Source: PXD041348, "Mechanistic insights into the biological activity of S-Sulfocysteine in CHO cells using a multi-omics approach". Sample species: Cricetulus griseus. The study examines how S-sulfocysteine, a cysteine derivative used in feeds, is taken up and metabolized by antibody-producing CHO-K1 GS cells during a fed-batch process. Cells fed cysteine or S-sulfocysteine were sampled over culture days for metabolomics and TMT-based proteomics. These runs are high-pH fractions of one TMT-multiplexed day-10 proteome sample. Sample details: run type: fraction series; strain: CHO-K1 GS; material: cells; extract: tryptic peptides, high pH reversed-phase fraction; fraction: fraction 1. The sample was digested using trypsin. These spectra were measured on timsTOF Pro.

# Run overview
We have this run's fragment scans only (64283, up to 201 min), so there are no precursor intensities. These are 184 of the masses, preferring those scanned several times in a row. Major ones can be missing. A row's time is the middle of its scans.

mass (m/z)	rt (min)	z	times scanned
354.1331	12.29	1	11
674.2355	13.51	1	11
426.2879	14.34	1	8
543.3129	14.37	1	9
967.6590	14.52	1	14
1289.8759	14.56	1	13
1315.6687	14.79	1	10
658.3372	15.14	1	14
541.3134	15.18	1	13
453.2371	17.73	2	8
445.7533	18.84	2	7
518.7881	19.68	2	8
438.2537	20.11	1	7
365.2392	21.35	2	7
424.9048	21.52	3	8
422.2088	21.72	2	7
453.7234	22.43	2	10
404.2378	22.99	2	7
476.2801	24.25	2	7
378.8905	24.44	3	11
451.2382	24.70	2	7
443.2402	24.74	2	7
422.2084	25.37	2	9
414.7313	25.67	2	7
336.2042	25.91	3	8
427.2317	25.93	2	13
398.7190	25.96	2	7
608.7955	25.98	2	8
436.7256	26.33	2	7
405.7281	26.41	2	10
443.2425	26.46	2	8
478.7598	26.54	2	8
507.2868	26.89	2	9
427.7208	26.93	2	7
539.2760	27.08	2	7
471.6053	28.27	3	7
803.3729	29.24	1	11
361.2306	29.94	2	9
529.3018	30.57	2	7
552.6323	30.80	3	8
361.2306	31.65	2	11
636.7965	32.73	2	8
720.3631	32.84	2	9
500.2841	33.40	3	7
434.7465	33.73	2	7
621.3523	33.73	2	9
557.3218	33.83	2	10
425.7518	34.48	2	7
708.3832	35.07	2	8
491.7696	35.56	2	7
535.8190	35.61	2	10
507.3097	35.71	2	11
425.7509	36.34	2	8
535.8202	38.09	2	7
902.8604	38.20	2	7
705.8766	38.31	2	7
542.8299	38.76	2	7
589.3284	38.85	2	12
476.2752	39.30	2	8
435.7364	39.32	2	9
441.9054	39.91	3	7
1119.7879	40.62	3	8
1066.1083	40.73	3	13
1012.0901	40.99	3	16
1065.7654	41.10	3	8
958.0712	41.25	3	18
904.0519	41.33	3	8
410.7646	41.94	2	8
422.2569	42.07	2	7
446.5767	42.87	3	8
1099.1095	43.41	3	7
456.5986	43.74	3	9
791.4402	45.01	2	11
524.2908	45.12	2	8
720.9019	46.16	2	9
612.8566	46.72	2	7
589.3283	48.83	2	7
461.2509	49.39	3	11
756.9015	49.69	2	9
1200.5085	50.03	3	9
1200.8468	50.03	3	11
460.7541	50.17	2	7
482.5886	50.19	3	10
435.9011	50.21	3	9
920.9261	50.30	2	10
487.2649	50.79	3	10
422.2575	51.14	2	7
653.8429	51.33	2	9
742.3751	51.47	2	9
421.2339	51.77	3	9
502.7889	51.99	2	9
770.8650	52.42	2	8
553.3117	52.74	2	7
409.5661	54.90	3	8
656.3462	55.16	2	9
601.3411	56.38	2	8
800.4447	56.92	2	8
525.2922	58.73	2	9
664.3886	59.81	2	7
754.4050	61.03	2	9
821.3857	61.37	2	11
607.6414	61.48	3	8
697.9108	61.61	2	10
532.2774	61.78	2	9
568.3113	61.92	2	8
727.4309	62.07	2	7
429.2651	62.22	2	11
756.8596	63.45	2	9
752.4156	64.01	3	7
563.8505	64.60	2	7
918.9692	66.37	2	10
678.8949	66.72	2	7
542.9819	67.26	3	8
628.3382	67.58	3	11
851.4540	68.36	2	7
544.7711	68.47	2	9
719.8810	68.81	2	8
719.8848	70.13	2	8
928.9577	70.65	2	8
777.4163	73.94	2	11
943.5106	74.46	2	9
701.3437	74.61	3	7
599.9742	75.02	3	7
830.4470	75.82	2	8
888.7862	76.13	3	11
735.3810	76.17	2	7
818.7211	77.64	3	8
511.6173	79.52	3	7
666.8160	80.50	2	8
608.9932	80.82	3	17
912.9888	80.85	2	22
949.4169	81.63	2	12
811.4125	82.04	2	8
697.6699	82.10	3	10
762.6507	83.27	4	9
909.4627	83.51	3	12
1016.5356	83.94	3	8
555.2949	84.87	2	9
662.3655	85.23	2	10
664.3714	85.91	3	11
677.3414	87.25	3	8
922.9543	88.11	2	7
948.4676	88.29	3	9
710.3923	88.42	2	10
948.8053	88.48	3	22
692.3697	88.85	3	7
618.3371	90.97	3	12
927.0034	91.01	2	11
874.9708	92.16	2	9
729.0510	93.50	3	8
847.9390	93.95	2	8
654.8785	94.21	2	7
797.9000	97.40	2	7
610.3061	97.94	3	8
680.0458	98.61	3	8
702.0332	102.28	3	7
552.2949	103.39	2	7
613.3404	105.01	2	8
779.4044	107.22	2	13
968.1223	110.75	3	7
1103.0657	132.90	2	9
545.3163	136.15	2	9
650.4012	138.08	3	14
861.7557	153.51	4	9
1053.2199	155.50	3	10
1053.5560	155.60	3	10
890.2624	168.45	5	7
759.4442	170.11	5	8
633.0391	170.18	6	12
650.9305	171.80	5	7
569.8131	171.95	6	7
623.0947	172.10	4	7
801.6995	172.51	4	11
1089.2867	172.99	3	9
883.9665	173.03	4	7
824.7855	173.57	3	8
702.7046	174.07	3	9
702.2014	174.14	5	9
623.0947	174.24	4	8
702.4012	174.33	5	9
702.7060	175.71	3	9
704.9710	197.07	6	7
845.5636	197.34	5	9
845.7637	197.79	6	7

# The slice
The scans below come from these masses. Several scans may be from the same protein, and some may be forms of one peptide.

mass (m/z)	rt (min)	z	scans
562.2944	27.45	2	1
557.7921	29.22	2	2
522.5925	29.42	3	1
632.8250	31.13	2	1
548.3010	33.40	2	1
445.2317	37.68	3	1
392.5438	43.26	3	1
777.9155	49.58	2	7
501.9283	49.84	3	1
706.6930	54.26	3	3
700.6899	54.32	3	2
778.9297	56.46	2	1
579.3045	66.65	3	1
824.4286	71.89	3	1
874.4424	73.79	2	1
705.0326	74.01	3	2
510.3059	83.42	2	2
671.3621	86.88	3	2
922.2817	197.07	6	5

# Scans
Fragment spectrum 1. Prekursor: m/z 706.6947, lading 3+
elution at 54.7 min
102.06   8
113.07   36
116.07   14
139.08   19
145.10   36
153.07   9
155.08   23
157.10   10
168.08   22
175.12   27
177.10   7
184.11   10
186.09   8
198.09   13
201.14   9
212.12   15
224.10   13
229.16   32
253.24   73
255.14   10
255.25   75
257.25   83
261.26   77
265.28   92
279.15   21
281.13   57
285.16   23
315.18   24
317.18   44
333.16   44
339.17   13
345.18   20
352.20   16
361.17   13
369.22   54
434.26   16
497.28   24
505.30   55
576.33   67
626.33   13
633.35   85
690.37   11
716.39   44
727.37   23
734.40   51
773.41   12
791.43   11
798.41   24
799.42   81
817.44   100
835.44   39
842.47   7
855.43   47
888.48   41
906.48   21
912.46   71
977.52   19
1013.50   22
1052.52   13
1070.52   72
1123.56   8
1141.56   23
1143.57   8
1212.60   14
Proposed sequence: [TMTpro]-EAAGTTAAAGTGGATEQPPR
Match probability: 0.99
Protein: Squamous cell carcinoma antigen recognized by T cells 1 (Sart1, A0A8C2MUT3)
Fragment ions:
102.06   8 [imm(E)]
113.07   36 [?]
116.07   14 [?]
139.08   19 [?]
145.10   36 [?]
153.07   9 [?]
155.08   23 [?]
157.10   10 [?]
168.08   22 [?]
175.12   27 [y1]
177.10   7 [?]
184.11   10 [?]
186.09   8 [int. GGA]
198.09   13 [?]
201.14   9 [?]
212.12   15 [?]
224.10   13 [?]
229.16   32 [?]
253.24   73 [?]
255.14   10 [y2-NH3]
255.25   75 [?]
257.25   83 [?]
261.26   77 [?]
265.28   92 [?]
279.15   21 [?]
281.13   57 [?]
285.16   23 [?]
315.18   24 [?]
317.18   44 [?]
333.16   44 [?]
339.17   13 [?]
345.18   20 [int. TTAA]
352.20   16 [y3-NH3]
361.17   13 [?]
369.22   54 [y3]
434.26   16 [b1]
497.28   24 [y4]
505.30   55 [b2]
576.33   67 [b3]
626.33   13 [y5]
633.35   85 [b4]
690.37   11 [?]
716.39   44 [b5-H2O]
727.37   23 [y6]
734.40   51 [b5]
773.41   12 [?]
791.43   11 [?]
798.41   24 [y7]
799.42   81 [?]
817.44   100 [b6-H2O]
835.44   39 [b6]
842.47   7 [?]
855.43   47 [y8]
888.48   41 [b7-H2O]
906.48   21 [b7]
912.46   71 [y9]
977.52   19 [b8]
1013.50   22 [y10]
1052.52   13 [y11-H2O]
1070.52   72 [y11]
1123.56   8 [y12-H2O]
1141.56   23 [y12]
1143.57   8 [?]
1212.60   14 [y13]

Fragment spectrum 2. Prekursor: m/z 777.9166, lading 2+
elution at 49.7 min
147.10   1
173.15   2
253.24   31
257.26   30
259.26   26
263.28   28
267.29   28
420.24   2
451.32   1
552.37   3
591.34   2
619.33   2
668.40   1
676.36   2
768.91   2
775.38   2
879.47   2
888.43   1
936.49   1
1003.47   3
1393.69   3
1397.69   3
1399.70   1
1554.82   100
Proposed sequence: [TMTpro]-DAQGPDDTK[TMTpro]
Match probability: 0.90
Protein: Sister chromatid cohesion protein PDS5 homolog B isoform X10 (Pds5b, A0A9J7K4A5)
Fragment ions:
147.10   1 [?]
173.15   2 [?]
253.24   31 [?]
257.26   30 [?]
259.26   26 [?]
263.28   28 [?]
267.29   28 [?]
420.24   2 [b1]
451.32   1 [y1]
552.37   3 [y2]
591.34   2 [a3]
619.33   2 [b3]
668.40   1 [?]
676.36   2 [b4]
768.91   2 [parent-H2O^2]
775.38   2 [?]
879.47   2 [y5]
888.43   1 [b6]
936.49   1 [y6]
1003.47   3 [b7]
1393.69   3 [?]
1397.69   3 [?]
1399.70   1 [?]
1554.82   100 [parent]

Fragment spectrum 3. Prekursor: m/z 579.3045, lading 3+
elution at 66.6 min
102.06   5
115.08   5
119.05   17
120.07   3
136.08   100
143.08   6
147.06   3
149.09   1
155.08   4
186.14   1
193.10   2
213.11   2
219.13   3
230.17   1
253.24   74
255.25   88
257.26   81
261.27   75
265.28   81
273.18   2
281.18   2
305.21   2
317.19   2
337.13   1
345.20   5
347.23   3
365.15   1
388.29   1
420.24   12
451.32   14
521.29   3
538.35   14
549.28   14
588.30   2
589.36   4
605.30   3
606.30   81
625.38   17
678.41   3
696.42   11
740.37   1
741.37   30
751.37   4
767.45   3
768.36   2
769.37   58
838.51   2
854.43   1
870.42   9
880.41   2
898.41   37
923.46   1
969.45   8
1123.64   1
Proposed sequence: [TMTpro]-DEGYEAAASSK[TMTpro]
Match probability: 0.99
Protein: Squamous cell carcinoma antigen recognized by T cells 1 (Sart1, A0A8C2MUT3)
Fragment ions:
102.06   5 [imm(E)]
115.08   5 [?]
119.05   17 [?]
120.07   3 [?]
136.08   100 [imm(Y)]
143.08   6 [?]
147.06   3 [?]
149.09   1 [?]
155.08   4 [?]
186.14   1 [?]
193.10   2 [?]
213.11   2 [?]
219.13   3 [?]
230.17   1 [?]
253.24   74 [?]
255.25   88 [?]
257.26   81 [?]
261.27   75 [?]
265.28   81 [?]
273.18   2 [?]
281.18   2 [?]
305.21   2 [whole tag]
317.19   2 [?]
337.13   1 [?]
345.20   5 [?]
347.23   3 [?]
365.15   1 [?]
388.29   1 [?]
420.24   12 [b1]
451.32   14 [y1]
521.29   3 [a2]
538.35   14 [y2]
549.28   14 [b2]
588.30   2 [b3-H2O]
589.36   4 [?]
605.30   3 [?]
606.30   81 [b3]
625.38   17 [y3]
678.41   3 [y4-H2O]
696.42   11 [y4]
740.37   1 [?]
741.37   30 [a4]
751.37   4 [?]
767.45   3 [y5]
768.36   2 [?]
769.37   58 [b4]
838.51   2 [?]
854.43   1 [?]
870.42   9 [a5]
880.41   2 [b5-H2O]
898.41   37 [b5]
923.46   1 [?]
969.45   8 [b6]
1123.64   1 [?]

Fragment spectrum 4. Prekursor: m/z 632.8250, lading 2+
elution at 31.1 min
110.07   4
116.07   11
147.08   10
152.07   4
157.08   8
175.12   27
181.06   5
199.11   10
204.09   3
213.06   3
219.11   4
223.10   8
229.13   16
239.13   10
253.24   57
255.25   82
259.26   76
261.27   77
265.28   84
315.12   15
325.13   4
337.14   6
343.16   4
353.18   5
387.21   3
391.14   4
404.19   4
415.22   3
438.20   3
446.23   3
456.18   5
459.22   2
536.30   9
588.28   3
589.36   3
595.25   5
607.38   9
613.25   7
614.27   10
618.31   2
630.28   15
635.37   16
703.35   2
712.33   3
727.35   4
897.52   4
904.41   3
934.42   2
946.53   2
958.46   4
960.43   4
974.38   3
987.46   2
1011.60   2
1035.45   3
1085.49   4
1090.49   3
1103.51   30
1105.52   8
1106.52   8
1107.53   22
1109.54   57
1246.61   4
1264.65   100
Proposed sequence: [TMTpro]-GSSVPENDR
Match probability: 0.90
Protein: Mitogen-activated protein kinase kinase kinase 4 (Map3k4, A0A8C2N0Z6)
Fragment ions:
110.07   4 [?]
116.07   11 [?]
147.08   10 [?]
152.07   4 [?]
157.08   8 [?]
175.12   27 [?]
181.06   5 [?]
199.11   10 [?]
204.09   3 [?]
213.06   3 [?]
219.11   4 [?]
223.10   8 [?]
229.13   16 [?]
239.13   10 [?]
253.24   57 [?]
255.25   82 [?]
259.26   76 [?]
261.27   77 [?]
265.28   84 [?]
315.12   15 [?]
325.13   4 [?]
337.14   6 [?]
343.16   4 [?]
353.18   5 [?]
387.21   3 [?]
391.14   4 [?]
404.19   4 [y3]
415.22   3 [?]
438.20   3 [?]
446.23   3 [?]
456.18   5 [?]
459.22   2 [?]
536.30   9 [b3]
588.28   3 [?]
589.36   3 [?]
595.25   5 [?]
607.38   9 [a4]
613.25   7 [y5-NH3]
614.27   10 [?]
618.31   2 [?]
630.28   15 [y5]
635.37   16 [b4]
703.35   2 [?]
712.33   3 [y6-NH3]
727.35   4 [?]
897.52   4 [?]
904.41   3 [?]
934.42   2 [?]
946.53   2 [?]
958.46   4 [?]
960.43   4 [?]
974.38   3 [?]
987.46   2 [?]
1011.60   2 [?]
1035.45   3 [?]
1085.49   4 [?]
1090.49   3 [?]
1103.51   30 [?]
1105.52   8 [?]
1106.52   8 [?]
1107.53   22 [?]
1109.54   57 [?]
1246.61   4 [?]
1264.65   100 [parent]

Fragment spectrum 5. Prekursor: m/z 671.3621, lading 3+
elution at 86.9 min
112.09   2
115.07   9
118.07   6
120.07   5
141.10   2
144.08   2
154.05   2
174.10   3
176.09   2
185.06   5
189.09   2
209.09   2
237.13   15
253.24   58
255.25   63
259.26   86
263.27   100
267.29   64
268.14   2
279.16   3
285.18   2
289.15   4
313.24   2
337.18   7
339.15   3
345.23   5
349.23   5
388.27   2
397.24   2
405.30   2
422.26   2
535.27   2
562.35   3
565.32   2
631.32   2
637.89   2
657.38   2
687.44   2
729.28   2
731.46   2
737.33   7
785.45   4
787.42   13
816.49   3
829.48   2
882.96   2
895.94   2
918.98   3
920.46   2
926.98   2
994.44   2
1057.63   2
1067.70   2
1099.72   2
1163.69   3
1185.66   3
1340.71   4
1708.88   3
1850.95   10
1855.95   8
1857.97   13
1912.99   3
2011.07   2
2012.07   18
Proposed sequence: [TMTpro]-DDSDLSELEK[TMTpro]PR
Match probability: 0.60
Competing matches: anything else (confidence 0.40)
Protein: Sister chromatid cohesion protein PDS5 homolog B isoform X10 (Pds5b, A0A9J7K4A5), if the peptide is right
Fragment ions:
112.09   2 [?]
115.07   9 [?]
118.07   6 [?]
120.07   5 [?]
141.10   2 [?]
144.08   2 [?]
154.05   2 [?]
174.10   3 [?]
176.09   2 [?]
185.06   5 [?]
189.09   2 [?]
209.09   2 [?]
237.13   15 [?]
253.24   58 [?]
255.25   63 [?]
259.26   86 [?]
263.27   100 [?]
267.29   64 [?]
268.14   2 [?]
279.16   3 [?]
285.18   2 [?]
289.15   4 [?]
313.24   2 [?]
337.18   7 [?]
339.15   3 [?]
345.23   5 [?]
349.23   5 [?]
388.27   2 [?]
397.24   2 [?]
405.30   2 [?]
422.26   2 [?]
535.27   2 [b2]
562.35   3 [?]
565.32   2 [?]
631.32   2 [?]
637.89   2 [?]
657.38   2 [?]
687.44   2 [y3-NH3]
729.28   2 [?]
731.46   2 [?]
737.33   7 [b4]
785.45   4 [?]
787.42   13 [?]
816.49   3 [y4-NH3]
829.48   2 [?]
882.96   2 [?]
895.94   2 [?]
918.98   3 [?]
920.46   2 [?]
926.98   2 [?]
994.44   2 [?]
1057.63   2 [y6-H2O]
1067.70   2 [?]
1099.72   2 [?]
1163.69   3 [?]
1185.66   3 [?]
1340.71   4 [?]
1708.88   3 [?]
1850.95   10 [?]
1855.95   8 [?]
1857.97   13 [?]
1912.99   3 [?]
2011.07   2 [?]
2012.07   18 [parent]

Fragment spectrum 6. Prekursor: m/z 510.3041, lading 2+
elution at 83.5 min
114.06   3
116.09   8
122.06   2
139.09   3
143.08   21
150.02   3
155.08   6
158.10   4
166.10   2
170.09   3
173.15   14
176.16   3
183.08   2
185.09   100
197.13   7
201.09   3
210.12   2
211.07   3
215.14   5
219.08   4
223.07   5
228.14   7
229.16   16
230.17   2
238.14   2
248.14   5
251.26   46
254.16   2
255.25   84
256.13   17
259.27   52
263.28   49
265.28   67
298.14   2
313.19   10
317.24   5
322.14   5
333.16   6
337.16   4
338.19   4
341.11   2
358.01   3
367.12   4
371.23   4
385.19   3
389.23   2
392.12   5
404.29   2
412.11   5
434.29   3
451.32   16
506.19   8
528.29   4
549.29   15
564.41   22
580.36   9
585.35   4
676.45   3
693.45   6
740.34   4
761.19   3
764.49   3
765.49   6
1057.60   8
Proposed sequence: [Acetyl]-AAAAELK[TMTpro]
Match probability: 0.99
Protein: Eukaryotic translation elongation factor 1 epsilon-1 (EEF1E1, P70102)
Fragment ions:
114.06   3 [b1]
116.09   8 [?]
122.06   2 [?]
139.09   3 [?]
143.08   21 [?]
150.02   3 [?]
155.08   6 [?]
158.10   4 [?]
166.10   2 [?]
170.09   3 [?]
173.15   14 [?]
176.16   3 [?]
183.08   2 [?]
185.09   100 [b2]
197.13   7 [?]
201.09   3 [?]
210.12   2 [?]
211.07   3 [?]
215.14   5 [?]
219.08   4 [?]
223.07   5 [?]
228.14   7 [?]
229.16   16 [?]
230.17   2 [?]
238.14   2 [?]
248.14   5 [?]
251.26   46 [?]
254.16   2 [?]
255.25   84 [?]
256.13   17 [b3]
259.27   52 [?]
263.28   49 [?]
265.28   67 [?]
298.14   2 [?]
313.19   10 [?]
317.24   5 [?]
322.14   5 [?]
333.16   6 [?]
337.16   4 [?]
338.19   4 [?]
341.11   2 [?]
358.01   3 [?]
367.12   4 [?]
371.23   4 [?]
385.19   3 [?]
389.23   2 [?]
392.12   5 [?]
404.29   2 [?]
412.11   5 [?]
434.29   3 [y1-NH3]
451.32   16 [y1]
506.19   8 [?]
528.29   4 [?]
549.29   15 [?]
564.41   22 [y2]
580.36   9 [?]
585.35   4 [?]
676.45   3 [?]
693.45   6 [y3]
740.34   4 [?]
761.19   3 [?]
764.49   3 [y4]
765.49   6 [?]
1057.60   8 [?]

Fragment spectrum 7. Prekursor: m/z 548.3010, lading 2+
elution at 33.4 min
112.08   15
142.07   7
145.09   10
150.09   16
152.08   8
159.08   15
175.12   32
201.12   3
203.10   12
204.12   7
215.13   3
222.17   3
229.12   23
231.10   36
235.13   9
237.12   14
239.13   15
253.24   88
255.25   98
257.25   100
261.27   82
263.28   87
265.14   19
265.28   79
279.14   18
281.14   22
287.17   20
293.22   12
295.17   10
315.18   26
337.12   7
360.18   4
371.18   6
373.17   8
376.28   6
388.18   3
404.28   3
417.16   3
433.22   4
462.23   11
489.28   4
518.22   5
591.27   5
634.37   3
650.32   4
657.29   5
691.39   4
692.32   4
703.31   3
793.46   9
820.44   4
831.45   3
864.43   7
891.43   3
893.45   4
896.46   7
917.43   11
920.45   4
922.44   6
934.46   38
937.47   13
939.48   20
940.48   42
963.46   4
Proposed sequence: [TMTpro]-VTEGETR
Match probability: 0.90
Protein: Target of EGR1 protein 1 (Toe1, A0A8C2MY50)
Fragment ions:
112.08   15 [?]
142.07   7 [?]
145.09   10 [?]
150.09   16 [?]
152.08   8 [?]
159.08   15 [?]
175.12   32 [y1]
201.12   3 [?]
203.10   12 [?]
204.12   7 [?]
215.13   3 [?]
222.17   3 [?]
229.12   23 [?]
231.10   36 [?]
235.13   9 [?]
237.12   14 [?]
239.13   15 [?]
253.24   88 [?]
255.25   98 [?]
257.25   100 [?]
261.27   82 [?]
263.28   87 [?]
265.14   19 [?]
265.28   79 [?]
279.14   18 [?]
281.14   22 [?]
287.17   20 [?]
293.22   12 [?]
295.17   10 [?]
315.18   26 [?]
337.12   7 [?]
360.18   4 [?]
371.18   6 [?]
373.17   8 [?]
376.28   6 [a1]
388.18   3 [y3-NH3]
404.28   3 [b1]
417.16   3 [?]
433.22   4 [?]
462.23   11 [y4]
489.28   4 [?]
518.22   5 [?]
591.27   5 [y5]
634.37   3 [b3]
650.32   4 [?]
657.29   5 [?]
691.39   4 [b4]
692.32   4 [y6]
703.31   3 [?]
793.46   9 [?]
820.44   4 [b5]
831.45   3 [?]
864.43   7 [?]
891.43   3 [?]
893.45   4 [?]
896.46   7 [?]
917.43   11 [?]
920.45   4 [?]
922.44   6 [?]
934.46   38 [?]
937.47   13 [?]
939.48   20 [?]
940.48   42 [?]
963.46   4 [?]

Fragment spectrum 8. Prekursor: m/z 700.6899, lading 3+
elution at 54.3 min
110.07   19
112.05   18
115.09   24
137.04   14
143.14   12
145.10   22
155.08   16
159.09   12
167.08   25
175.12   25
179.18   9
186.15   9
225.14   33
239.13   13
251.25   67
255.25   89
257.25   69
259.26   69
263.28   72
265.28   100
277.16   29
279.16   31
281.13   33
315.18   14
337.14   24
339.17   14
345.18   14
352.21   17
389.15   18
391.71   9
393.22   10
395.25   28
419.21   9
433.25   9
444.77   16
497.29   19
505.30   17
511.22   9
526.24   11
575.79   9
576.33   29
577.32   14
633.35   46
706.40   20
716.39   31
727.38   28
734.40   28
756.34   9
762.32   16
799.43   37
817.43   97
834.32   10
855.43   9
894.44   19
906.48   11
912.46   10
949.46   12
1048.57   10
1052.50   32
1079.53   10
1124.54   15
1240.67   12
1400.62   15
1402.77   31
Relative to scan 1, this peptide measures about 18.01 Da lighter. The peaks in common include that scan's b4, b5, b7, y1, y4, y6, y8 and y9. Shifted by that mass: that scan's y11 to 1052.50.
Proposed sequence: [TMTpro]-EAAGTTAAAGT[Dehydrated]GGATEQPPR
Match probability: 0.80
Competing matches: [TMTpro]-EAAGTT[Dehydrated]AAAGTGGATEQPPR (confidence 0.05); anything else (confidence 0.15)
Too few site-determining ions to place the modification firmly.
Protein: Squamous cell carcinoma antigen recognized by T cells 1 (Sart1, A0A8C2MUT3)
Fragment ions (best match):
110.07   19 [?]
112.05   18 [?]
115.09   24 [?]
137.04   14 [?]
143.14   12 [?]
145.10   22 [?]
155.08   16 [?]
159.09   12 [?]
167.08   25 [?]
175.12   25 [y1]
179.18   9 [?]
186.15   9 [?]
225.14   33 [?]
239.13   13 [?]
251.25   67 [?]
255.25   89 [?]
257.25   69 [?]
259.26   69 [?]
263.28   72 [?]
265.28   100 [?]
277.16   29 [?]
279.16   31 [?]
281.13   33 [?]
315.18   14 [?]
337.14   24 [?]
339.17   14 [?]
345.18   14 [?]
352.21   17 [?]
389.15   18 [?]
391.71   9 [?]
393.22   10 [?]
395.25   28 [?]
419.21   9 [y8-H2O^2]
433.25   9 [?]
444.77   16 [?]
497.29   19 [y4]
505.30   17 [b2]
511.22   9 [?]
526.24   11 [?]
575.79   9 [?]
576.33   29 [b3]
577.32   14 [?]
633.35   46 [b4]
706.40   20 [a5]
716.39   31 [b5-H2O]
727.38   28 [y6]
734.40   28 [b5]
756.34   9 [?]
762.32   16 [?]
799.43   37 [?]
817.43   97 [b6-H2O]
834.32   10 [?]
855.43   9 [y8]
894.44   19 [y9-H2O]
906.48   11 [b7]
912.46   10 [y9]
949.46   12 [?]
1048.57   10 [b9]
1052.50   32 [y11]
1079.53   10 [?]
1124.54   15 [?]
1240.67   12 [?]
1400.62   15 [?]
1402.77   31 [?]

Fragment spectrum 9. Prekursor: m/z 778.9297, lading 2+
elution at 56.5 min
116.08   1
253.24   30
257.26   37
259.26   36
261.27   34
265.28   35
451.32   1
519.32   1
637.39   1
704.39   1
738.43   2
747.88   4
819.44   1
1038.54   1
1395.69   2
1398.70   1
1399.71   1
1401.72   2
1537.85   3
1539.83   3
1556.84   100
Proposed sequence: [TMTpro]-VDGQDTGEK[TMTpro]
Match probability: 0.90
Protein: leucine--tRNA ligase (Lars2, G3HWS5)
Fragment ions:
116.08   1 [?]
253.24   30 [?]
257.26   37 [?]
259.26   36 [?]
261.27   34 [?]
265.28   35 [?]
451.32   1 [y1]
519.32   1 [b2]
637.39   1 [y3]
704.39   1 [b4]
738.43   2 [y4]
747.88   4 [?]
819.44   1 [?]
1038.54   1 [y7]
1395.69   2 [?]
1398.70   1 [?]
1399.71   1 [?]
1401.72   2 [?]
1537.85   3 [?]
1539.83   3 [?]
1556.84   100 [parent]

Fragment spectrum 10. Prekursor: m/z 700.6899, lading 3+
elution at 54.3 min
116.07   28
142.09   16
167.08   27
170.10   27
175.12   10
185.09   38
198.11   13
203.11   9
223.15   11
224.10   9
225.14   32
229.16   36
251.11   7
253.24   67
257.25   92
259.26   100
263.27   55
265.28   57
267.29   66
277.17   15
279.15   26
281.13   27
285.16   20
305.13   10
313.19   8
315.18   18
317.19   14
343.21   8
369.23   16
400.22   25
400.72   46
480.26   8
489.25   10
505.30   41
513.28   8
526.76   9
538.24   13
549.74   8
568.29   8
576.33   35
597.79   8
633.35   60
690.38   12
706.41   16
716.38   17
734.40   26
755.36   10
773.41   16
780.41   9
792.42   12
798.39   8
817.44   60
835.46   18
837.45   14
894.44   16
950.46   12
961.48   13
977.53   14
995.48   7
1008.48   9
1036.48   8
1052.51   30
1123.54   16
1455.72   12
Relative to scan 1, this peptide measures about 18.01 Da lighter. The peaks in common include scan 1's b2, b3, b4, b5, b6, b8, y1 and y3. Shifted by that mass: scan 1's y7 to 780.41, y9 to 894.44, y10 to 995.48, y11 to 1052.51, y12 to 1123.54.
Proposed sequence: [TMTpro]-EAAGTTAAAGTGGAT[Dehydrated]EQPPR
Match probability: 0.60
Competing matches: [TMTpro]-EAAGTTAAAGTGGATE[Dehydrated]QPPR (confidence 0.25); anything else (confidence 0.15)
Too few site-determining ions to place the modification firmly.
Protein: Squamous cell carcinoma antigen recognized by T cells 1 (Sart1, A0A8C2MUT3)
Fragment ions (best match):
116.07   28 [?]
142.09   16 [?]
167.08   27 [?]
170.10   27 [?]
175.12   10 [y1]
185.09   38 [?]
198.11   13 [?]
203.11   9 [?]
223.15   11 [?]
224.10   9 [?]
225.14   32 [?]
229.16   36 [?]
251.11   7 [?]
253.24   67 [?]
257.25   92 [?]
259.26   100 [?]
263.27   55 [?]
265.28   57 [?]
267.29   66 [?]
277.17   15 [?]
279.15   26 [?]
281.13   27 [?]
285.16   20 [?]
305.13   10 [?]
313.19   8 [?]
315.18   18 [?]
317.19   14 [?]
343.21   8 [?]
369.23   16 [y3]
400.22   25 [?]
400.72   46 [?]
480.26   8 [y4-NH3]
489.25   10 [y10-H2O^2]
505.30   41 [b2]
513.28   8 [?]
526.76   9 [y11^2]
538.24   13 [?]
549.74   8 [?]
568.29   8 [?]
576.33   35 [b3]
597.79   8 [y13^2]
633.35   60 [b4]
690.38   12 [?]
706.41   16 [a5]
716.38   17 [b5-H2O]
734.40   26 [b5]
755.36   10 [?]
773.41   16 [?]
780.41   9 [y7]
792.42   12 [?]
798.39   8 [y18^2]
817.44   60 [b6-H2O]
835.46   18 [b6]
837.45   14 [?]
894.44   16 [y9]
950.46   12 [?]
961.48   13 [?]
977.53   14 [b8]
995.48   7 [y10]
1008.48   9 [?]
1036.48   8 [?]
1052.51   30 [y11]
1123.54   16 [y12]
1455.72   12 [?]

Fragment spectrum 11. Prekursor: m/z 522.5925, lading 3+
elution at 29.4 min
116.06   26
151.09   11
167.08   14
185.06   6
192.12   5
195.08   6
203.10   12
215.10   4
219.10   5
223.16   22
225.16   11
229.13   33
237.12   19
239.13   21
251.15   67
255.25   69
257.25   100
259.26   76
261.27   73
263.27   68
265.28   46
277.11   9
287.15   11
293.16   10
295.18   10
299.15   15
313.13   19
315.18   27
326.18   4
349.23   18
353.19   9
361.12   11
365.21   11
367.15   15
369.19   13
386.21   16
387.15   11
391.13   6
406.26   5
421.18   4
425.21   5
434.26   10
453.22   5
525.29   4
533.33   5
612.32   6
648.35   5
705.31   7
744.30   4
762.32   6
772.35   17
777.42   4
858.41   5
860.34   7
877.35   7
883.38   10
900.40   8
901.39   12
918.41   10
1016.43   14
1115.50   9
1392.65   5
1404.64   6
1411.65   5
Proposed sequence: [TMTpro]-EVDEC[Carbamidomethyl]SRPNR
Match probability: 0.90
Protein: Metalloendopeptidase (I79_001504, G3GUX9)
Fragment ions:
116.06   26 [?]
151.09   11 [?]
167.08   14 [?]
185.06   6 [?]
192.12   5 [?]
195.08   6 [?]
203.10   12 [?]
215.10   4 [?]
219.10   5 [?]
223.16   22 [?]
225.16   11 [?]
229.13   33 [?]
237.12   19 [?]
239.13   21 [?]
251.15   67 [?]
255.25   69 [?]
257.25   100 [?]
259.26   76 [?]
261.27   73 [?]
263.27   68 [?]
265.28   46 [?]
277.11   9 [?]
287.15   11 [?]
293.16   10 [?]
295.18   10 [?]
299.15   15 [?]
313.13   19 [?]
315.18   27 [y5^2]
326.18   4 [?]
349.23   18 [?]
353.19   9 [?]
361.12   11 [?]
365.21   11 [?]
367.15   15 [?]
369.19   13 [y3-NH3]
386.21   16 [y3]
387.15   11 [?]
391.13   6 [?]
406.26   5 [a1]
421.18   4 [?]
425.21   5 [?]
434.26   10 [b1]
453.22   5 [?]
525.29   4 [y4-NH3]
533.33   5 [b2]
612.32   6 [y5-NH3]
648.35   5 [b3]
705.31   7 [?]
744.30   4 [?]
762.32   6 [?]
772.35   17 [y6-NH3]
777.42   4 [?]
858.41   5 [?]
860.34   7 [?]
877.35   7 [?]
883.38   10 [?]
900.40   8 [y7-H2O]
901.39   12 [y7-NH3]
918.41   10 [y7]
1016.43   14 [y8-NH3]
1115.50   9 [y9-NH3]
1392.65   5 [?]
1404.64   6 [?]
1411.65   5 [?]

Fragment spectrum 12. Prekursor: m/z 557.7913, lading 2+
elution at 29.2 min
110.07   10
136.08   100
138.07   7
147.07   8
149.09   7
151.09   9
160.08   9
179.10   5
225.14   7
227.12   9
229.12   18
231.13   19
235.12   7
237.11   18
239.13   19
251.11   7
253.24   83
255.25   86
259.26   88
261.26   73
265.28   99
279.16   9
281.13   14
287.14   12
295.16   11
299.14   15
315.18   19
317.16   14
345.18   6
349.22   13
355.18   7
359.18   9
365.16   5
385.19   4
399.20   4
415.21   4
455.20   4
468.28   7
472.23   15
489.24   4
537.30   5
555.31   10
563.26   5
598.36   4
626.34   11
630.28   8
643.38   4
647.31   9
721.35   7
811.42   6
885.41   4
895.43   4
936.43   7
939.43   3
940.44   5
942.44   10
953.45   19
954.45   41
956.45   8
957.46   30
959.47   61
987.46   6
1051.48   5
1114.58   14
Proposed sequence: [TMTpro]-YSAQGER
Match probability: 0.95
Protein: Eukaryotic translation elongation factor 1 epsilon-1 (EEF1E1, P70102)
Fragment ions:
110.07   10 [?]
136.08   100 [imm(Y)]
138.07   7 [?]
147.07   8 [?]
149.09   7 [?]
151.09   9 [?]
160.08   9 [?]
179.10   5 [?]
225.14   7 [?]
227.12   9 [?]
229.12   18 [?]
231.13   19 [?]
235.12   7 [?]
237.11   18 [?]
239.13   19 [?]
251.11   7 [?]
253.24   83 [?]
255.25   86 [?]
259.26   88 [?]
261.26   73 [?]
265.28   99 [?]
279.16   9 [?]
281.13   14 [?]
287.14   12 [y2-NH3]
295.16   11 [?]
299.14   15 [?]
315.18   19 [?]
317.16   14 [?]
345.18   6 [?]
349.22   13 [?]
355.18   7 [?]
359.18   9 [?]
365.16   5 [?]
385.19   4 [?]
399.20   4 [?]
415.21   4 [?]
455.20   4 [?]
468.28   7 [b1]
472.23   15 [?]
489.24   4 [y4]
537.30   5 [b2-H2O]
555.31   10 [b2]
563.26   5 [?]
598.36   4 [a3]
626.34   11 [b3]
630.28   8 [y6-NH3]
643.38   4 [?]
647.31   9 [y6]
721.35   7 [?]
811.42   6 [b5]
885.41   4 [?]
895.43   4 [?]
936.43   7 [?]
939.43   3 [?]
940.44   5 [?]
942.44   10 [?]
953.45   19 [?]
954.45   41 [?]
956.45   8 [?]
957.46   30 [?]
959.47   61 [?]
987.46   6 [?]
1051.48   5 [?]
1114.58   14 [parent]

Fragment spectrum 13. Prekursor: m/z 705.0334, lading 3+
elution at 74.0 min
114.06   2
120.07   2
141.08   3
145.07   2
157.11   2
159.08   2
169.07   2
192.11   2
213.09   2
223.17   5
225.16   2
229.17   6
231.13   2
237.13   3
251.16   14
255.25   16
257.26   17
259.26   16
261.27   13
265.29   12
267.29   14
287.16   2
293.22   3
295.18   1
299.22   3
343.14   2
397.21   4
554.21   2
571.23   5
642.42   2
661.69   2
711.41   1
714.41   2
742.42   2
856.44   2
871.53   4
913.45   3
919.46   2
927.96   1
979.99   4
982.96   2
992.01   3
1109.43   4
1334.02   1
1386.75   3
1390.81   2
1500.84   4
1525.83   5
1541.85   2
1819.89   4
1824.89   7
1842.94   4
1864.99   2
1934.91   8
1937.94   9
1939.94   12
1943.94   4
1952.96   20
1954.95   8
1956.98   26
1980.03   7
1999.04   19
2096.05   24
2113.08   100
Proposed sequence: [TMTpro]-VVRPDSELGERPPEDN
Match probability: 0.60
Competing matches: anything else (confidence 0.40)
Protein: Reticulocalbin-1 (Rcn1, A0A9J7JZG4), if the peptide is right
Fragment ions:
114.06   2 [?]
120.07   2 [?]
141.08   3 [?]
145.07   2 [?]
157.11   2 [?]
159.08   2 [?]
169.07   2 [?]
192.11   2 [?]
213.09   2 [?]
223.17   5 [?]
225.16   2 [?]
229.17   6 [?]
231.13   2 [?]
237.13   3 [?]
251.16   14 [?]
255.25   16 [?]
257.26   17 [?]
259.26   16 [?]
261.27   13 [?]
265.29   12 [?]
267.29   14 [?]
287.16   2 [?]
293.22   3 [?]
295.18   1 [?]
299.22   3 [?]
343.14   2 [?]
397.21   4 [?]
554.21   2 [y5-NH3]
571.23   5 [y5]
642.42   2 [b3-NH3]
661.69   2 [?]
711.41   1 [?]
714.41   2 [?]
742.42   2 [?]
856.44   2 [?]
871.53   4 [b5]
913.45   3 [?]
919.46   2 [?]
927.96   1 [?]
979.99   4 [?]
982.96   2 [?]
992.01   3 [?]
1109.43   4 [?]
1334.02   1 [?]
1386.75   3 [b10]
1390.81   2 [?]
1500.84   4 [?]
1525.83   5 [b11-NH3]
1541.85   2 [?]
1819.89   4 [?]
1824.89   7 [?]
1842.94   4 [?]
1864.99   2 [?]
1934.91   8 [?]
1937.94   9 [?]
1939.94   12 [?]
1943.94   4 [?]
1952.96   20 [?]
1954.95   8 [?]
1956.98   26 [?]
1980.03   7 [?]
1999.04   19 [?]
2096.05   24 [?]
2113.08   100 [parent]

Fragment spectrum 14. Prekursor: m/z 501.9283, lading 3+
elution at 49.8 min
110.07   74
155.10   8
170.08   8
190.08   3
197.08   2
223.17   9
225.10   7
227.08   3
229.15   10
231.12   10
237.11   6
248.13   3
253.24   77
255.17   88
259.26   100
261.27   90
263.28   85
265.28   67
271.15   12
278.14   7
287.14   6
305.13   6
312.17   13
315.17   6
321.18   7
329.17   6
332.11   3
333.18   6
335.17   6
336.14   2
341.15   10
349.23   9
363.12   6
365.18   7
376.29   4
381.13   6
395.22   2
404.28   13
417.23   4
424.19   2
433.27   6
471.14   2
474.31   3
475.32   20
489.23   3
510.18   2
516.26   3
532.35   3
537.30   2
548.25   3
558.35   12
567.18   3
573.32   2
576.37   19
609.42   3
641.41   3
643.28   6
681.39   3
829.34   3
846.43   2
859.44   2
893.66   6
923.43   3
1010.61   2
Proposed sequence: [TMTpro]-VATVADTDDHR
Match probability: 0.99
Protein: Lethal(3)malignant brain tumor-like protein 3 (H671_2g6693, A0A061IHB0)
Fragment ions:
110.07   74 [imm(H)]
155.10   8 [?]
170.08   8 [?]
190.08   3 [?]
197.08   2 [?]
223.17   9 [?]
225.10   7 [?]
227.08   3 [?]
229.15   10 [?]
231.12   10 [?]
237.11   6 [?]
248.13   3 [?]
253.24   77 [?]
255.17   88 [?]
259.26   100 [?]
261.27   90 [?]
263.28   85 [?]
265.28   67 [?]
271.15   12 [?]
278.14   7 [?]
287.14   6 [?]
305.13   6 [?]
312.17   13 [y2]
315.17   6 [?]
321.18   7 [?]
329.17   6 [?]
332.11   3 [?]
333.18   6 [?]
335.17   6 [?]
336.14   2 [?]
341.15   10 [?]
349.23   9 [?]
363.12   6 [?]
365.18   7 [?]
376.29   4 [a1]
381.13   6 [?]
395.22   2 [?]
404.28   13 [b1]
417.23   4 [?]
424.19   2 [?]
433.27   6 [?]
471.14   2 [?]
474.31   3 [?]
475.32   20 [b2]
489.23   3 [?]
510.18   2 [?]
516.26   3 [?]
532.35   3 [?]
537.30   2 [?]
548.25   3 [?]
558.35   12 [b3-H2O]
567.18   3 [?]
573.32   2 [?]
576.37   19 [b3]
609.42   3 [?]
641.41   3 [?]
643.28   6 [y5]
681.39   3 [?]
829.34   3 [y7]
846.43   2 [?]
859.44   2 [?]
893.66   6 [?]
923.43   3 [?]
1010.61   2 [?]

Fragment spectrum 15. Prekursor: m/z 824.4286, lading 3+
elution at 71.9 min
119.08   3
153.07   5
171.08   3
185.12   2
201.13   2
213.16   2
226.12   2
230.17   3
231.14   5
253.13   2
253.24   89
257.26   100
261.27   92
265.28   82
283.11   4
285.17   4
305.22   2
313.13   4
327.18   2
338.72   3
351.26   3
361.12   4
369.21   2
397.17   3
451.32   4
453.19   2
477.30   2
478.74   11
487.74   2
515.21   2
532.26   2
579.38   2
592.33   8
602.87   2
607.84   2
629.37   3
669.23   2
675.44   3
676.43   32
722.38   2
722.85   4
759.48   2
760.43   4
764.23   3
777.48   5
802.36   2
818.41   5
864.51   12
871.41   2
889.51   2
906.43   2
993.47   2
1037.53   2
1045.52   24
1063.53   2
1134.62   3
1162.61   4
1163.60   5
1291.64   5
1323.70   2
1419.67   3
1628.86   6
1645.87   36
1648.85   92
Proposed sequence: [TMTpro]-AESPESSAVESTQSTPQK[TMTpro]
Match probability: 0.99
Protein: Sister chromatid cohesion protein PDS5 homolog B isoform X10 (Pds5b, A0A9J7K4A5)
Fragment ions:
119.08   3 [?]
153.07   5 [?]
171.08   3 [?]
185.12   2 [?]
201.13   2 [?]
213.16   2 [?]
226.12   2 [?]
230.17   3 [?]
231.14   5 [?]
253.13   2 [?]
253.24   89 [?]
257.26   100 [?]
261.27   92 [?]
265.28   82 [?]
283.11   4 [?]
285.17   4 [?]
305.22   2 [?]
313.13   4 [?]
327.18   2 [?]
338.72   3 [y3^2]
351.26   3 [?]
361.12   4 [?]
369.21   2 [?]
397.17   3 [?]
451.32   4 [y1]
453.19   2 [?]
477.30   2 [a2]
478.74   11 [?]
487.74   2 [?]
515.21   2 [?]
532.26   2 [?]
579.38   2 [y2]
592.33   8 [b3]
602.87   2 [?]
607.84   2 [?]
629.37   3 [?]
669.23   2 [?]
675.44   3 [?]
676.43   32 [y3]
722.38   2 [?]
722.85   4 [?]
759.48   2 [?]
760.43   4 [?]
764.23   3 [?]
777.48   5 [y4]
802.36   2 [?]
818.41   5 [b5]
864.51   12 [y5]
871.41   2 [?]
889.51   2 [?]
906.43   2 [?]
993.47   2 [?]
1037.53   2 [?]
1045.52   24 [b8-H2O]
1063.53   2 [b8]
1134.62   3 [?]
1162.61   4 [?]
1163.60   5 [y8-NH3]
1291.64   5 [b10]
1323.70   2 [?]
1419.67   3 [?]
1628.86   6 [?]
1645.87   36 [?]
1648.85   92 [?]

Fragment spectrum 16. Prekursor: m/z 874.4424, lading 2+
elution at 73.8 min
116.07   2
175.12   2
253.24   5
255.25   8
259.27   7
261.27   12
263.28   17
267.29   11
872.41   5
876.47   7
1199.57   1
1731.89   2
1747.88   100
Proposed sequence: [TMTpro]-VGVSGGDPEDNEIR
Match probability: 0.60
Competing matches: anything else (confidence 0.40)
Protein: alpha-1,2-Mannosidase (Man1a2, G3H910), if the peptide is right
Fragment ions:
116.07   2 [?]
175.12   2 [y1]
253.24   5 [?]
255.25   8 [?]
259.27   7 [?]
261.27   12 [?]
263.28   17 [?]
267.29   11 [?]
872.41   5 [y7]
876.47   7 [b7]
1199.57   1 [b10-H2O]
1731.89   2 [?]
1747.88   100 [parent]

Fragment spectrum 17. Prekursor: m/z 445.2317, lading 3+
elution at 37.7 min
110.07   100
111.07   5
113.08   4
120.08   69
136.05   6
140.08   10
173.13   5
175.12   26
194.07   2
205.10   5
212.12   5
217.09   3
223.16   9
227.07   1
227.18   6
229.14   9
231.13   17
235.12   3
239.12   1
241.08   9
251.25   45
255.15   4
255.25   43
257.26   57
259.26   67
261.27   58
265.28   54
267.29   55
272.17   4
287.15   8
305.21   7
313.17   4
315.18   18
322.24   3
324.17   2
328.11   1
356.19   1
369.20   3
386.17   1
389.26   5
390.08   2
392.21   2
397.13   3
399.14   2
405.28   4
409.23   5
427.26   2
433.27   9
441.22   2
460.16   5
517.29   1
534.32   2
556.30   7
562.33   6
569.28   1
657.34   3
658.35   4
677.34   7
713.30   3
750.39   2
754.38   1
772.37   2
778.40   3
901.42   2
Proposed sequence: [TMTpro]-QEDTFHPR
Match probability: 0.99
Protein: Partitioning defective 3 homolog (Pard3, A0A9J7JBL4)
Fragment ions:
110.07   100 [imm(H)]
111.07   5 [?]
113.08   4 [?]
120.08   69 [imm(F)]
136.05   6 [?]
140.08   10 [?]
173.13   5 [?]
175.12   26 [y1]
194.07   2 [?]
205.10   5 [?]
212.12   5 [?]
217.09   3 [?]
223.16   9 [?]
227.07   1 [?]
227.18   6 [?]
229.14   9 [?]
231.13   17 [?]
235.12   3 [?]
239.12   1 [?]
241.08   9 [?]
251.25   45 [?]
255.15   4 [y2-NH3]
255.25   43 [?]
257.26   57 [?]
259.26   67 [?]
261.27   58 [?]
265.28   54 [?]
267.29   55 [?]
272.17   4 [y2]
287.15   8 [?]
305.21   7 [whole tag]
313.17   4 [?]
315.18   18 [?]
322.24   3 [?]
324.17   2 [?]
328.11   1 [?]
356.19   1 [?]
369.20   3 [?]
386.17   1 [?]
389.26   5 [?]
390.08   2 [?]
392.21   2 [?]
397.13   3 [?]
399.14   2 [?]
405.28   4 [a1]
409.23   5 [y3]
427.26   2 [?]
433.27   9 [b1]
441.22   2 [?]
460.16   5 [?]
517.29   1 [?]
534.32   2 [a2]
556.30   7 [y4]
562.33   6 [b2]
569.28   1 [?]
657.34   3 [y5]
658.35   4 [?]
677.34   7 [b3]
713.30   3 [?]
750.39   2 [a4]
754.38   1 [?]
772.37   2 [y6]
778.40   3 [b4]
901.42   2 [y7]

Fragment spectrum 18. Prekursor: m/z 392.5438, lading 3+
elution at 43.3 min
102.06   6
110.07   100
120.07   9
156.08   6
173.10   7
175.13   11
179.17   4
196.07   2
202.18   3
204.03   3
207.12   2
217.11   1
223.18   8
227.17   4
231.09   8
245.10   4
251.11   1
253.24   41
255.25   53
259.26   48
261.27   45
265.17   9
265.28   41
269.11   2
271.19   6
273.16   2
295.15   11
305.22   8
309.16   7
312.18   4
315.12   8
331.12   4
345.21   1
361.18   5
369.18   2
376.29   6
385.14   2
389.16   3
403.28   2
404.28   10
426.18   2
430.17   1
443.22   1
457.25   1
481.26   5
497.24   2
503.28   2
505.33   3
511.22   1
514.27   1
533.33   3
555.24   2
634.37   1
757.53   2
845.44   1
Proposed sequence: [TMTpro]-VEEAMHR
Match probability: 0.85
Competing matches: anything else (confidence 0.15)
Protein: Queuine tRNA-ribosyltransferase catalytic subunit 1 (Qtrt1, A0A8C2L9L8)
Fragment ions:
102.06   6 [imm(E)]
110.07   100 [imm(H)]
120.07   9 [?]
156.08   6 [?]
173.10   7 [?]
175.13   11 [?]
179.17   4 [?]
196.07   2 [?]
202.18   3 [?]
204.03   3 [?]
207.12   2 [?]
217.11   1 [?]
223.18   8 [?]
227.17   4 [?]
231.09   8 [?]
245.10   4 [?]
251.11   1 [?]
253.24   41 [?]
255.25   53 [?]
259.26   48 [?]
261.27   45 [?]
265.17   9 [?]
265.28   41 [?]
269.11   2 [?]
271.19   6 [?]
273.16   2 [?]
295.15   11 [y2-NH3]
305.22   8 [?]
309.16   7 [?]
312.18   4 [y2]
315.12   8 [?]
331.12   4 [?]
345.21   1 [?]
361.18   5 [?]
369.18   2 [?]
376.29   6 [a1]
385.14   2 [?]
389.16   3 [?]
403.28   2 [?]
404.28   10 [b1]
426.18   2 [y3-NH3]
430.17   1 [?]
443.22   1 [y3]
457.25   1 [?]
481.26   5 [?]
497.24   2 [y4-NH3]
503.28   2 [?]
505.33   3 [a2]
511.22   1 [?]
514.27   1 [?]
533.33   3 [b2]
555.24   2 [?]
634.37   1 [a3]
757.53   2 [?]
845.44   1 [?]

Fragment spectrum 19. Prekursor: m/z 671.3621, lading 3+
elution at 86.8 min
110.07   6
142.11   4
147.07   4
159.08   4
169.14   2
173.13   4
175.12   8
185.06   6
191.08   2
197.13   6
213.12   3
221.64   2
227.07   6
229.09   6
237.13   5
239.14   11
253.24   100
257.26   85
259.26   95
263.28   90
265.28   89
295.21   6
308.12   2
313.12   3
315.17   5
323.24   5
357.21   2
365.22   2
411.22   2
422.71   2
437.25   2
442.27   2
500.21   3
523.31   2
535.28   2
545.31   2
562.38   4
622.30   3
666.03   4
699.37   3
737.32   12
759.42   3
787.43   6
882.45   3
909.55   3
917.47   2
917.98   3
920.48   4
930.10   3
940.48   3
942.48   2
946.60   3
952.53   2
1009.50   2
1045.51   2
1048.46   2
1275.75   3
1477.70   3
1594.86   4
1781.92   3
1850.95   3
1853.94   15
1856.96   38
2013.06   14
Proposed sequence: [TMTpro]-DDSDLSELEK[TMTpro]PR
Match probability: 0.90
Protein: Sister chromatid cohesion protein PDS5 homolog B isoform X10 (Pds5b, A0A9J7K4A5)
Fragment ions:
110.07   6 [?]
142.11   4 [?]
147.07   4 [?]
159.08   4 [?]
169.14   2 [?]
173.13   4 [?]
175.12   8 [y1]
185.06   6 [?]
191.08   2 [?]
197.13   6 [?]
213.12   3 [?]
221.64   2 [?]
227.07   6 [?]
229.09   6 [?]
237.13   5 [?]
239.14   11 [?]
253.24   100 [?]
257.26   85 [?]
259.26   95 [?]
263.28   90 [?]
265.28   89 [?]
295.21   6 [?]
308.12   2 [?]
313.12   3 [?]
315.17   5 [?]
323.24   5 [?]
357.21   2 [?]
365.22   2 [?]
411.22   2 [?]
422.71   2 [?]
437.25   2 [?]
442.27   2 [?]
500.21   3 [?]
523.31   2 [?]
535.28   2 [b2]
545.31   2 [?]
562.38   4 [?]
622.30   3 [b3]
666.03   4 [?]
699.37   3 [?]
737.32   12 [b4]
759.42   3 [?]
787.43   6 [?]
882.45   3 [?]
909.55   3 [?]
917.47   2 [?]
917.98   3 [?]
920.48   4 [?]
930.10   3 [?]
940.48   3 [?]
942.48   2 [?]
946.60   3 [y5]
952.53   2 [?]
1009.50   2 [?]
1045.51   2 [?]
1048.46   2 [b7-H2O]
1275.75   3 [y8]
1477.70   3 [?]
1594.86   4 [?]
1781.92   3 [?]
1850.95   3 [?]
1853.94   15 [?]
1856.96   38 [?]
2013.06   14 [?]

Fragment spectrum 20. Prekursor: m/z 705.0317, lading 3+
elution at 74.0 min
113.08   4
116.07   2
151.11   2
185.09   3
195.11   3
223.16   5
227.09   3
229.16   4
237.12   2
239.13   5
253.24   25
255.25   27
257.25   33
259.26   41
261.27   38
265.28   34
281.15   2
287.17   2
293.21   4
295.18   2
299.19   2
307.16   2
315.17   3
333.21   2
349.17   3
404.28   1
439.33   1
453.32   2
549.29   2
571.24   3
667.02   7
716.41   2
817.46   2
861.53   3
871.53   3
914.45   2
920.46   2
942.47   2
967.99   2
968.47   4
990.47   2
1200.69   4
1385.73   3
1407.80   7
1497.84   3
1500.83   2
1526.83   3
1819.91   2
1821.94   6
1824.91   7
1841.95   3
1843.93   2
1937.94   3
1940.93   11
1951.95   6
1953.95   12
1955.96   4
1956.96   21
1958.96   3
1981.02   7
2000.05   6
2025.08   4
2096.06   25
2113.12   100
Proposed sequence: [TMTpro]-VVRPDSELGERPPEDN
Match probability: 0.45
Competing matches: anything else (confidence 0.55)
Protein: Reticulocalbin-1 (Rcn1, A0A9J7JZG4), if the peptide is right
Fragment ions:
113.08   4 [?]
116.07   2 [?]
151.11   2 [?]
185.09   3 [?]
195.11   3 [?]
223.16   5 [?]
227.09   3 [?]
229.16   4 [?]
237.12   2 [?]
239.13   5 [?]
253.24   25 [?]
255.25   27 [?]
257.25   33 [?]
259.26   41 [?]
261.27   38 [?]
265.28   34 [?]
281.15   2 [?]
287.17   2 [?]
293.21   4 [?]
295.18   2 [?]
299.19   2 [?]
307.16   2 [?]
315.17   3 [?]
333.21   2 [?]
349.17   3 [?]
404.28   1 [b1]
439.33   1 [?]
453.32   2 [?]
549.29   2 [?]
571.24   3 [y5]
667.02   7 [?]
716.41   2 [?]
817.46   2 [?]
861.53   3 [?]
871.53   3 [b5]
914.45   2 [?]
920.46   2 [?]
942.47   2 [?]
967.99   2 [?]
968.47   4 [?]
990.47   2 [?]
1200.69   4 [b8]
1385.73   3 [?]
1407.80   7 [?]
1497.84   3 [?]
1500.83   2 [?]
1526.83   3 [?]
1819.91   2 [?]
1821.94   6 [?]
1824.91   7 [?]
1841.95   3 [?]
1843.93   2 [?]
1937.94   3 [?]
1940.93   11 [?]
1951.95   6 [?]
1953.95   12 [?]
1955.96   4 [?]
1956.96   21 [?]
1958.96   3 [?]
1981.02   7 [b15]
2000.05   6 [?]
2025.08   4 [?]
2096.06   25 [?]
2113.12   100 [?]

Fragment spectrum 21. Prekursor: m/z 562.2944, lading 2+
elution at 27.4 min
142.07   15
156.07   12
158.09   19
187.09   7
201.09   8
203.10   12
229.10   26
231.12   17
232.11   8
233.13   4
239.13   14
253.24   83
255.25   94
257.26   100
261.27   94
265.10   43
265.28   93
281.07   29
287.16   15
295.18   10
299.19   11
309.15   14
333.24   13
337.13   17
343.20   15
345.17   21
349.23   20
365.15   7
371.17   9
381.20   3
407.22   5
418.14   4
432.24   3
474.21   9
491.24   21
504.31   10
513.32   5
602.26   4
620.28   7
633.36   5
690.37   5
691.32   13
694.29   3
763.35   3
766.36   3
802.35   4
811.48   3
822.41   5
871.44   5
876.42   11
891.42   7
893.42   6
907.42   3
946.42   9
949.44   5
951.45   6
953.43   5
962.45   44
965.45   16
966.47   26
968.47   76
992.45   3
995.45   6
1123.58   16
Proposed sequence: [TMTpro]-QAEGC[Carbamidomethyl]VR
Match probability: 0.90
Protein: Sister chromatid cohesion protein PDS5 homolog B isoform X10 (Pds5b, A0A9J7K4A5)
Fragment ions:
142.07   15 [?]
156.07   12 [?]
158.09   19 [y1-NH3]
187.09   7 [?]
201.09   8 [?]
203.10   12 [?]
229.10   26 [?]
231.12   17 [?]
232.11   8 [?]
233.13   4 [?]
239.13   14 [?]
253.24   83 [?]
255.25   94 [?]
257.26   100 [?]
261.27   94 [?]
265.10   43 [?]
265.28   93 [?]
281.07   29 [?]
287.16   15 [?]
295.18   10 [?]
299.19   11 [?]
309.15   14 [?]
333.24   13 [?]
337.13   17 [?]
343.20   15 [?]
345.17   21 [?]
349.23   20 [?]
365.15   7 [?]
371.17   9 [?]
381.20   3 [?]
407.22   5 [?]
418.14   4 [?]
432.24   3 [?]
474.21   9 [y4-NH3]
491.24   21 [y4]
504.31   10 [b2]
513.32   5 [?]
602.26   4 [?]
620.28   7 [y5]
633.36   5 [b3]
690.37   5 [b4]
691.32   13 [y6]
694.29   3 [?]
763.35   3 [?]
766.36   3 [?]
802.35   4 [?]
811.48   3 [?]
822.41   5 [?]
871.44   5 [?]
876.42   11 [?]
891.42   7 [?]
893.42   6 [?]
907.42   3 [?]
946.42   9 [?]
949.44   5 [?]
951.45   6 [?]
953.43   5 [?]
962.45   44 [?]
965.45   16 [?]
966.47   26 [?]
968.47   76 [?]
992.45   3 [?]
995.45   6 [?]
1123.58   16 [parent]

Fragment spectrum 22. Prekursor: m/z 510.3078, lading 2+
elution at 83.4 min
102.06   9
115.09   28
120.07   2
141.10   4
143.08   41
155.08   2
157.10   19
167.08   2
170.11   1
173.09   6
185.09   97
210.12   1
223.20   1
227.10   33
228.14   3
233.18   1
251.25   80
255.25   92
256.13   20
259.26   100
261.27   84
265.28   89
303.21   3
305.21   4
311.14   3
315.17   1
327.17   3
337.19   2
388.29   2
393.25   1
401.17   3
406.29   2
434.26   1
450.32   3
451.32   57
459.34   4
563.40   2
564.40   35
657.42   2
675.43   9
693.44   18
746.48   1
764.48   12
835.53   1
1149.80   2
The same precursor as scan 6 and at about the same time. Recurring here: that scan's b2, b3, y1, y2, y3 and y4.
Proposed sequence: [Acetyl]-AAAAELK[TMTpro]
Match probability: 0.99
Protein: Eukaryotic translation elongation factor 1 epsilon-1 (EEF1E1, P70102)
Fragment ions:
102.06   9 [imm(E)]
115.09   28 [?]
120.07   2 [?]
141.10   4 [?]
143.08   41 [?]
155.08   2 [?]
157.10   19 [a2]
167.08   2 [b2-H2O]
170.11   1 [?]
173.09   6 [?]
185.09   97 [b2]
210.12   1 [?]
223.20   1 [?]
227.10   33 [?]
228.14   3 [a3]
233.18   1 [?]
251.25   80 [?]
255.25   92 [?]
256.13   20 [b3]
259.26   100 [?]
261.27   84 [?]
265.28   89 [?]
303.21   3 [?]
305.21   4 [whole tag]
311.14   3 [?]
315.17   1 [?]
327.17   3 [b4]
337.19   2 [?]
388.29   2 [?]
393.25   1 [?]
401.17   3 [?]
406.29   2 [?]
434.26   1 [?]
450.32   3 [?]
451.32   57 [y1]
459.34   4 [?]
563.40   2 [?]
564.40   35 [y2]
657.42   2 [?]
675.43   9 [y3-H2O]
693.44   18 [y3]
746.48   1 [y4-H2O]
764.48   12 [y4]
835.53   1 [y5]
1149.80   2 [?]

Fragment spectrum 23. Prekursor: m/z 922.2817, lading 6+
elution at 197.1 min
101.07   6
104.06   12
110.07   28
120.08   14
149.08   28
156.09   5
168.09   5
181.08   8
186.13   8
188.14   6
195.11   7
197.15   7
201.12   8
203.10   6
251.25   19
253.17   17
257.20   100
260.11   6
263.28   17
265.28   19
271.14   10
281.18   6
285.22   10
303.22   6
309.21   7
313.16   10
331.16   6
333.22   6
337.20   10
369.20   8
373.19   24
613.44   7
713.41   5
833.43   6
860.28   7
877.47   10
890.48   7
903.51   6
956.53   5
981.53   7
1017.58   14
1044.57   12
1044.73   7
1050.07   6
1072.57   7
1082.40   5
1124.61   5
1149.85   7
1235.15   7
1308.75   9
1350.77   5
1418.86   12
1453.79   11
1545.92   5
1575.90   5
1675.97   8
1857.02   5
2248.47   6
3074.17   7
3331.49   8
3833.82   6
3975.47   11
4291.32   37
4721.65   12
Proposed sequence: no confident match

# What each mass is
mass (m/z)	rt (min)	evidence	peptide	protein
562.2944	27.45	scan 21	[TMTpro]-QAEGC[Carbamidomethyl]VR	Pds5b
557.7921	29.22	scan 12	[TMTpro]-YSAQGER	EEF1E1
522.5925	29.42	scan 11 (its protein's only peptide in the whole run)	[TMTpro]-EVDEC[Carbamidomethyl]SRPNR	Metalloendopeptidase (G3GUX9) (rests on one peptide)
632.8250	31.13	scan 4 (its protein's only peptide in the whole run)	[TMTpro]-GSSVPENDR	Map3k4 (rests on one peptide)
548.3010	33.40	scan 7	[TMTpro]-VTEGETR	Toe1
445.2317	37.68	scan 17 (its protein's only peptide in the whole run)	[TMTpro]-QEDTFHPR	Pard3 (rests on one peptide)
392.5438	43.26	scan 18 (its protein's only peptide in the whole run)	[TMTpro]-VEEAMHR	Qtrt1 (rests on one peptide)
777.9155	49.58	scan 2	[TMTpro]-DAQGPDDTK[TMTpro]	Pds5b
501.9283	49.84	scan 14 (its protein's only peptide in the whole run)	[TMTpro]-VATVADTDDHR	Lethal(3)malignant brain tumor-like protein 3 (A0A061IHB0) (rests on one peptide)
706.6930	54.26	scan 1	[TMTpro]-EAAGTTAAAGTGGATEQPPR	Sart1
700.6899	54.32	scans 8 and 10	[TMTpro]-EAAGTTAAAGT[Dehydrated]GGATEQPPR (site uncertain)	Sart1
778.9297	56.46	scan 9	[TMTpro]-VDGQDTGEK[TMTpro]	Lars2
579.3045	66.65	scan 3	[TMTpro]-DEGYEAAASSK[TMTpro]	Sart1
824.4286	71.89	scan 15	[TMTpro]-AESPESSAVESTQSTPQK[TMTpro]	Pds5b
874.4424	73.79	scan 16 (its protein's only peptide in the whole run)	[TMTpro]-VGVSGGDPEDNEIR (uncertain)	Man1a2, if the peptide is right (rests on one peptide)
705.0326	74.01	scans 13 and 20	[TMTpro]-VVRPDSELGERPPEDN (uncertain)	Rcn1, if the peptide is right
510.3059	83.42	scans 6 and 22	[Acetyl]-AAAAELK[TMTpro]	EEF1E1
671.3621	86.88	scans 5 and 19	[TMTpro]-DDSDLSELEK[TMTpro]PR	Pds5b
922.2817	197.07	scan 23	unassigned	-

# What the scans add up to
- Scans 1, 3, 8 and 10: 2 peptides of Squamous cell carcinoma antigen recognized by T cells 1 (Sart1, A0A8C2MUT3). These scans cover residues 12-31 and 99-109 of its 807 residues.
- Scans 2, 15, 19 and 21: 4 peptides of Sister chromatid cohesion protein PDS5 homolog B isoform X10 (Pds5b, A0A9J7K4A5). These scans cover residues 575-581, 1068-1076, 1218-1229 and 1371-1388 of its 1463 residues. Scan 5 may belong here too.
- Scans 6, 12 and 22: 2 peptides of Eukaryotic translation elongation factor 1 epsilon-1 (EEF1E1, P70102). These scans cover residues 2-8 and 22-28 of its 174 residues.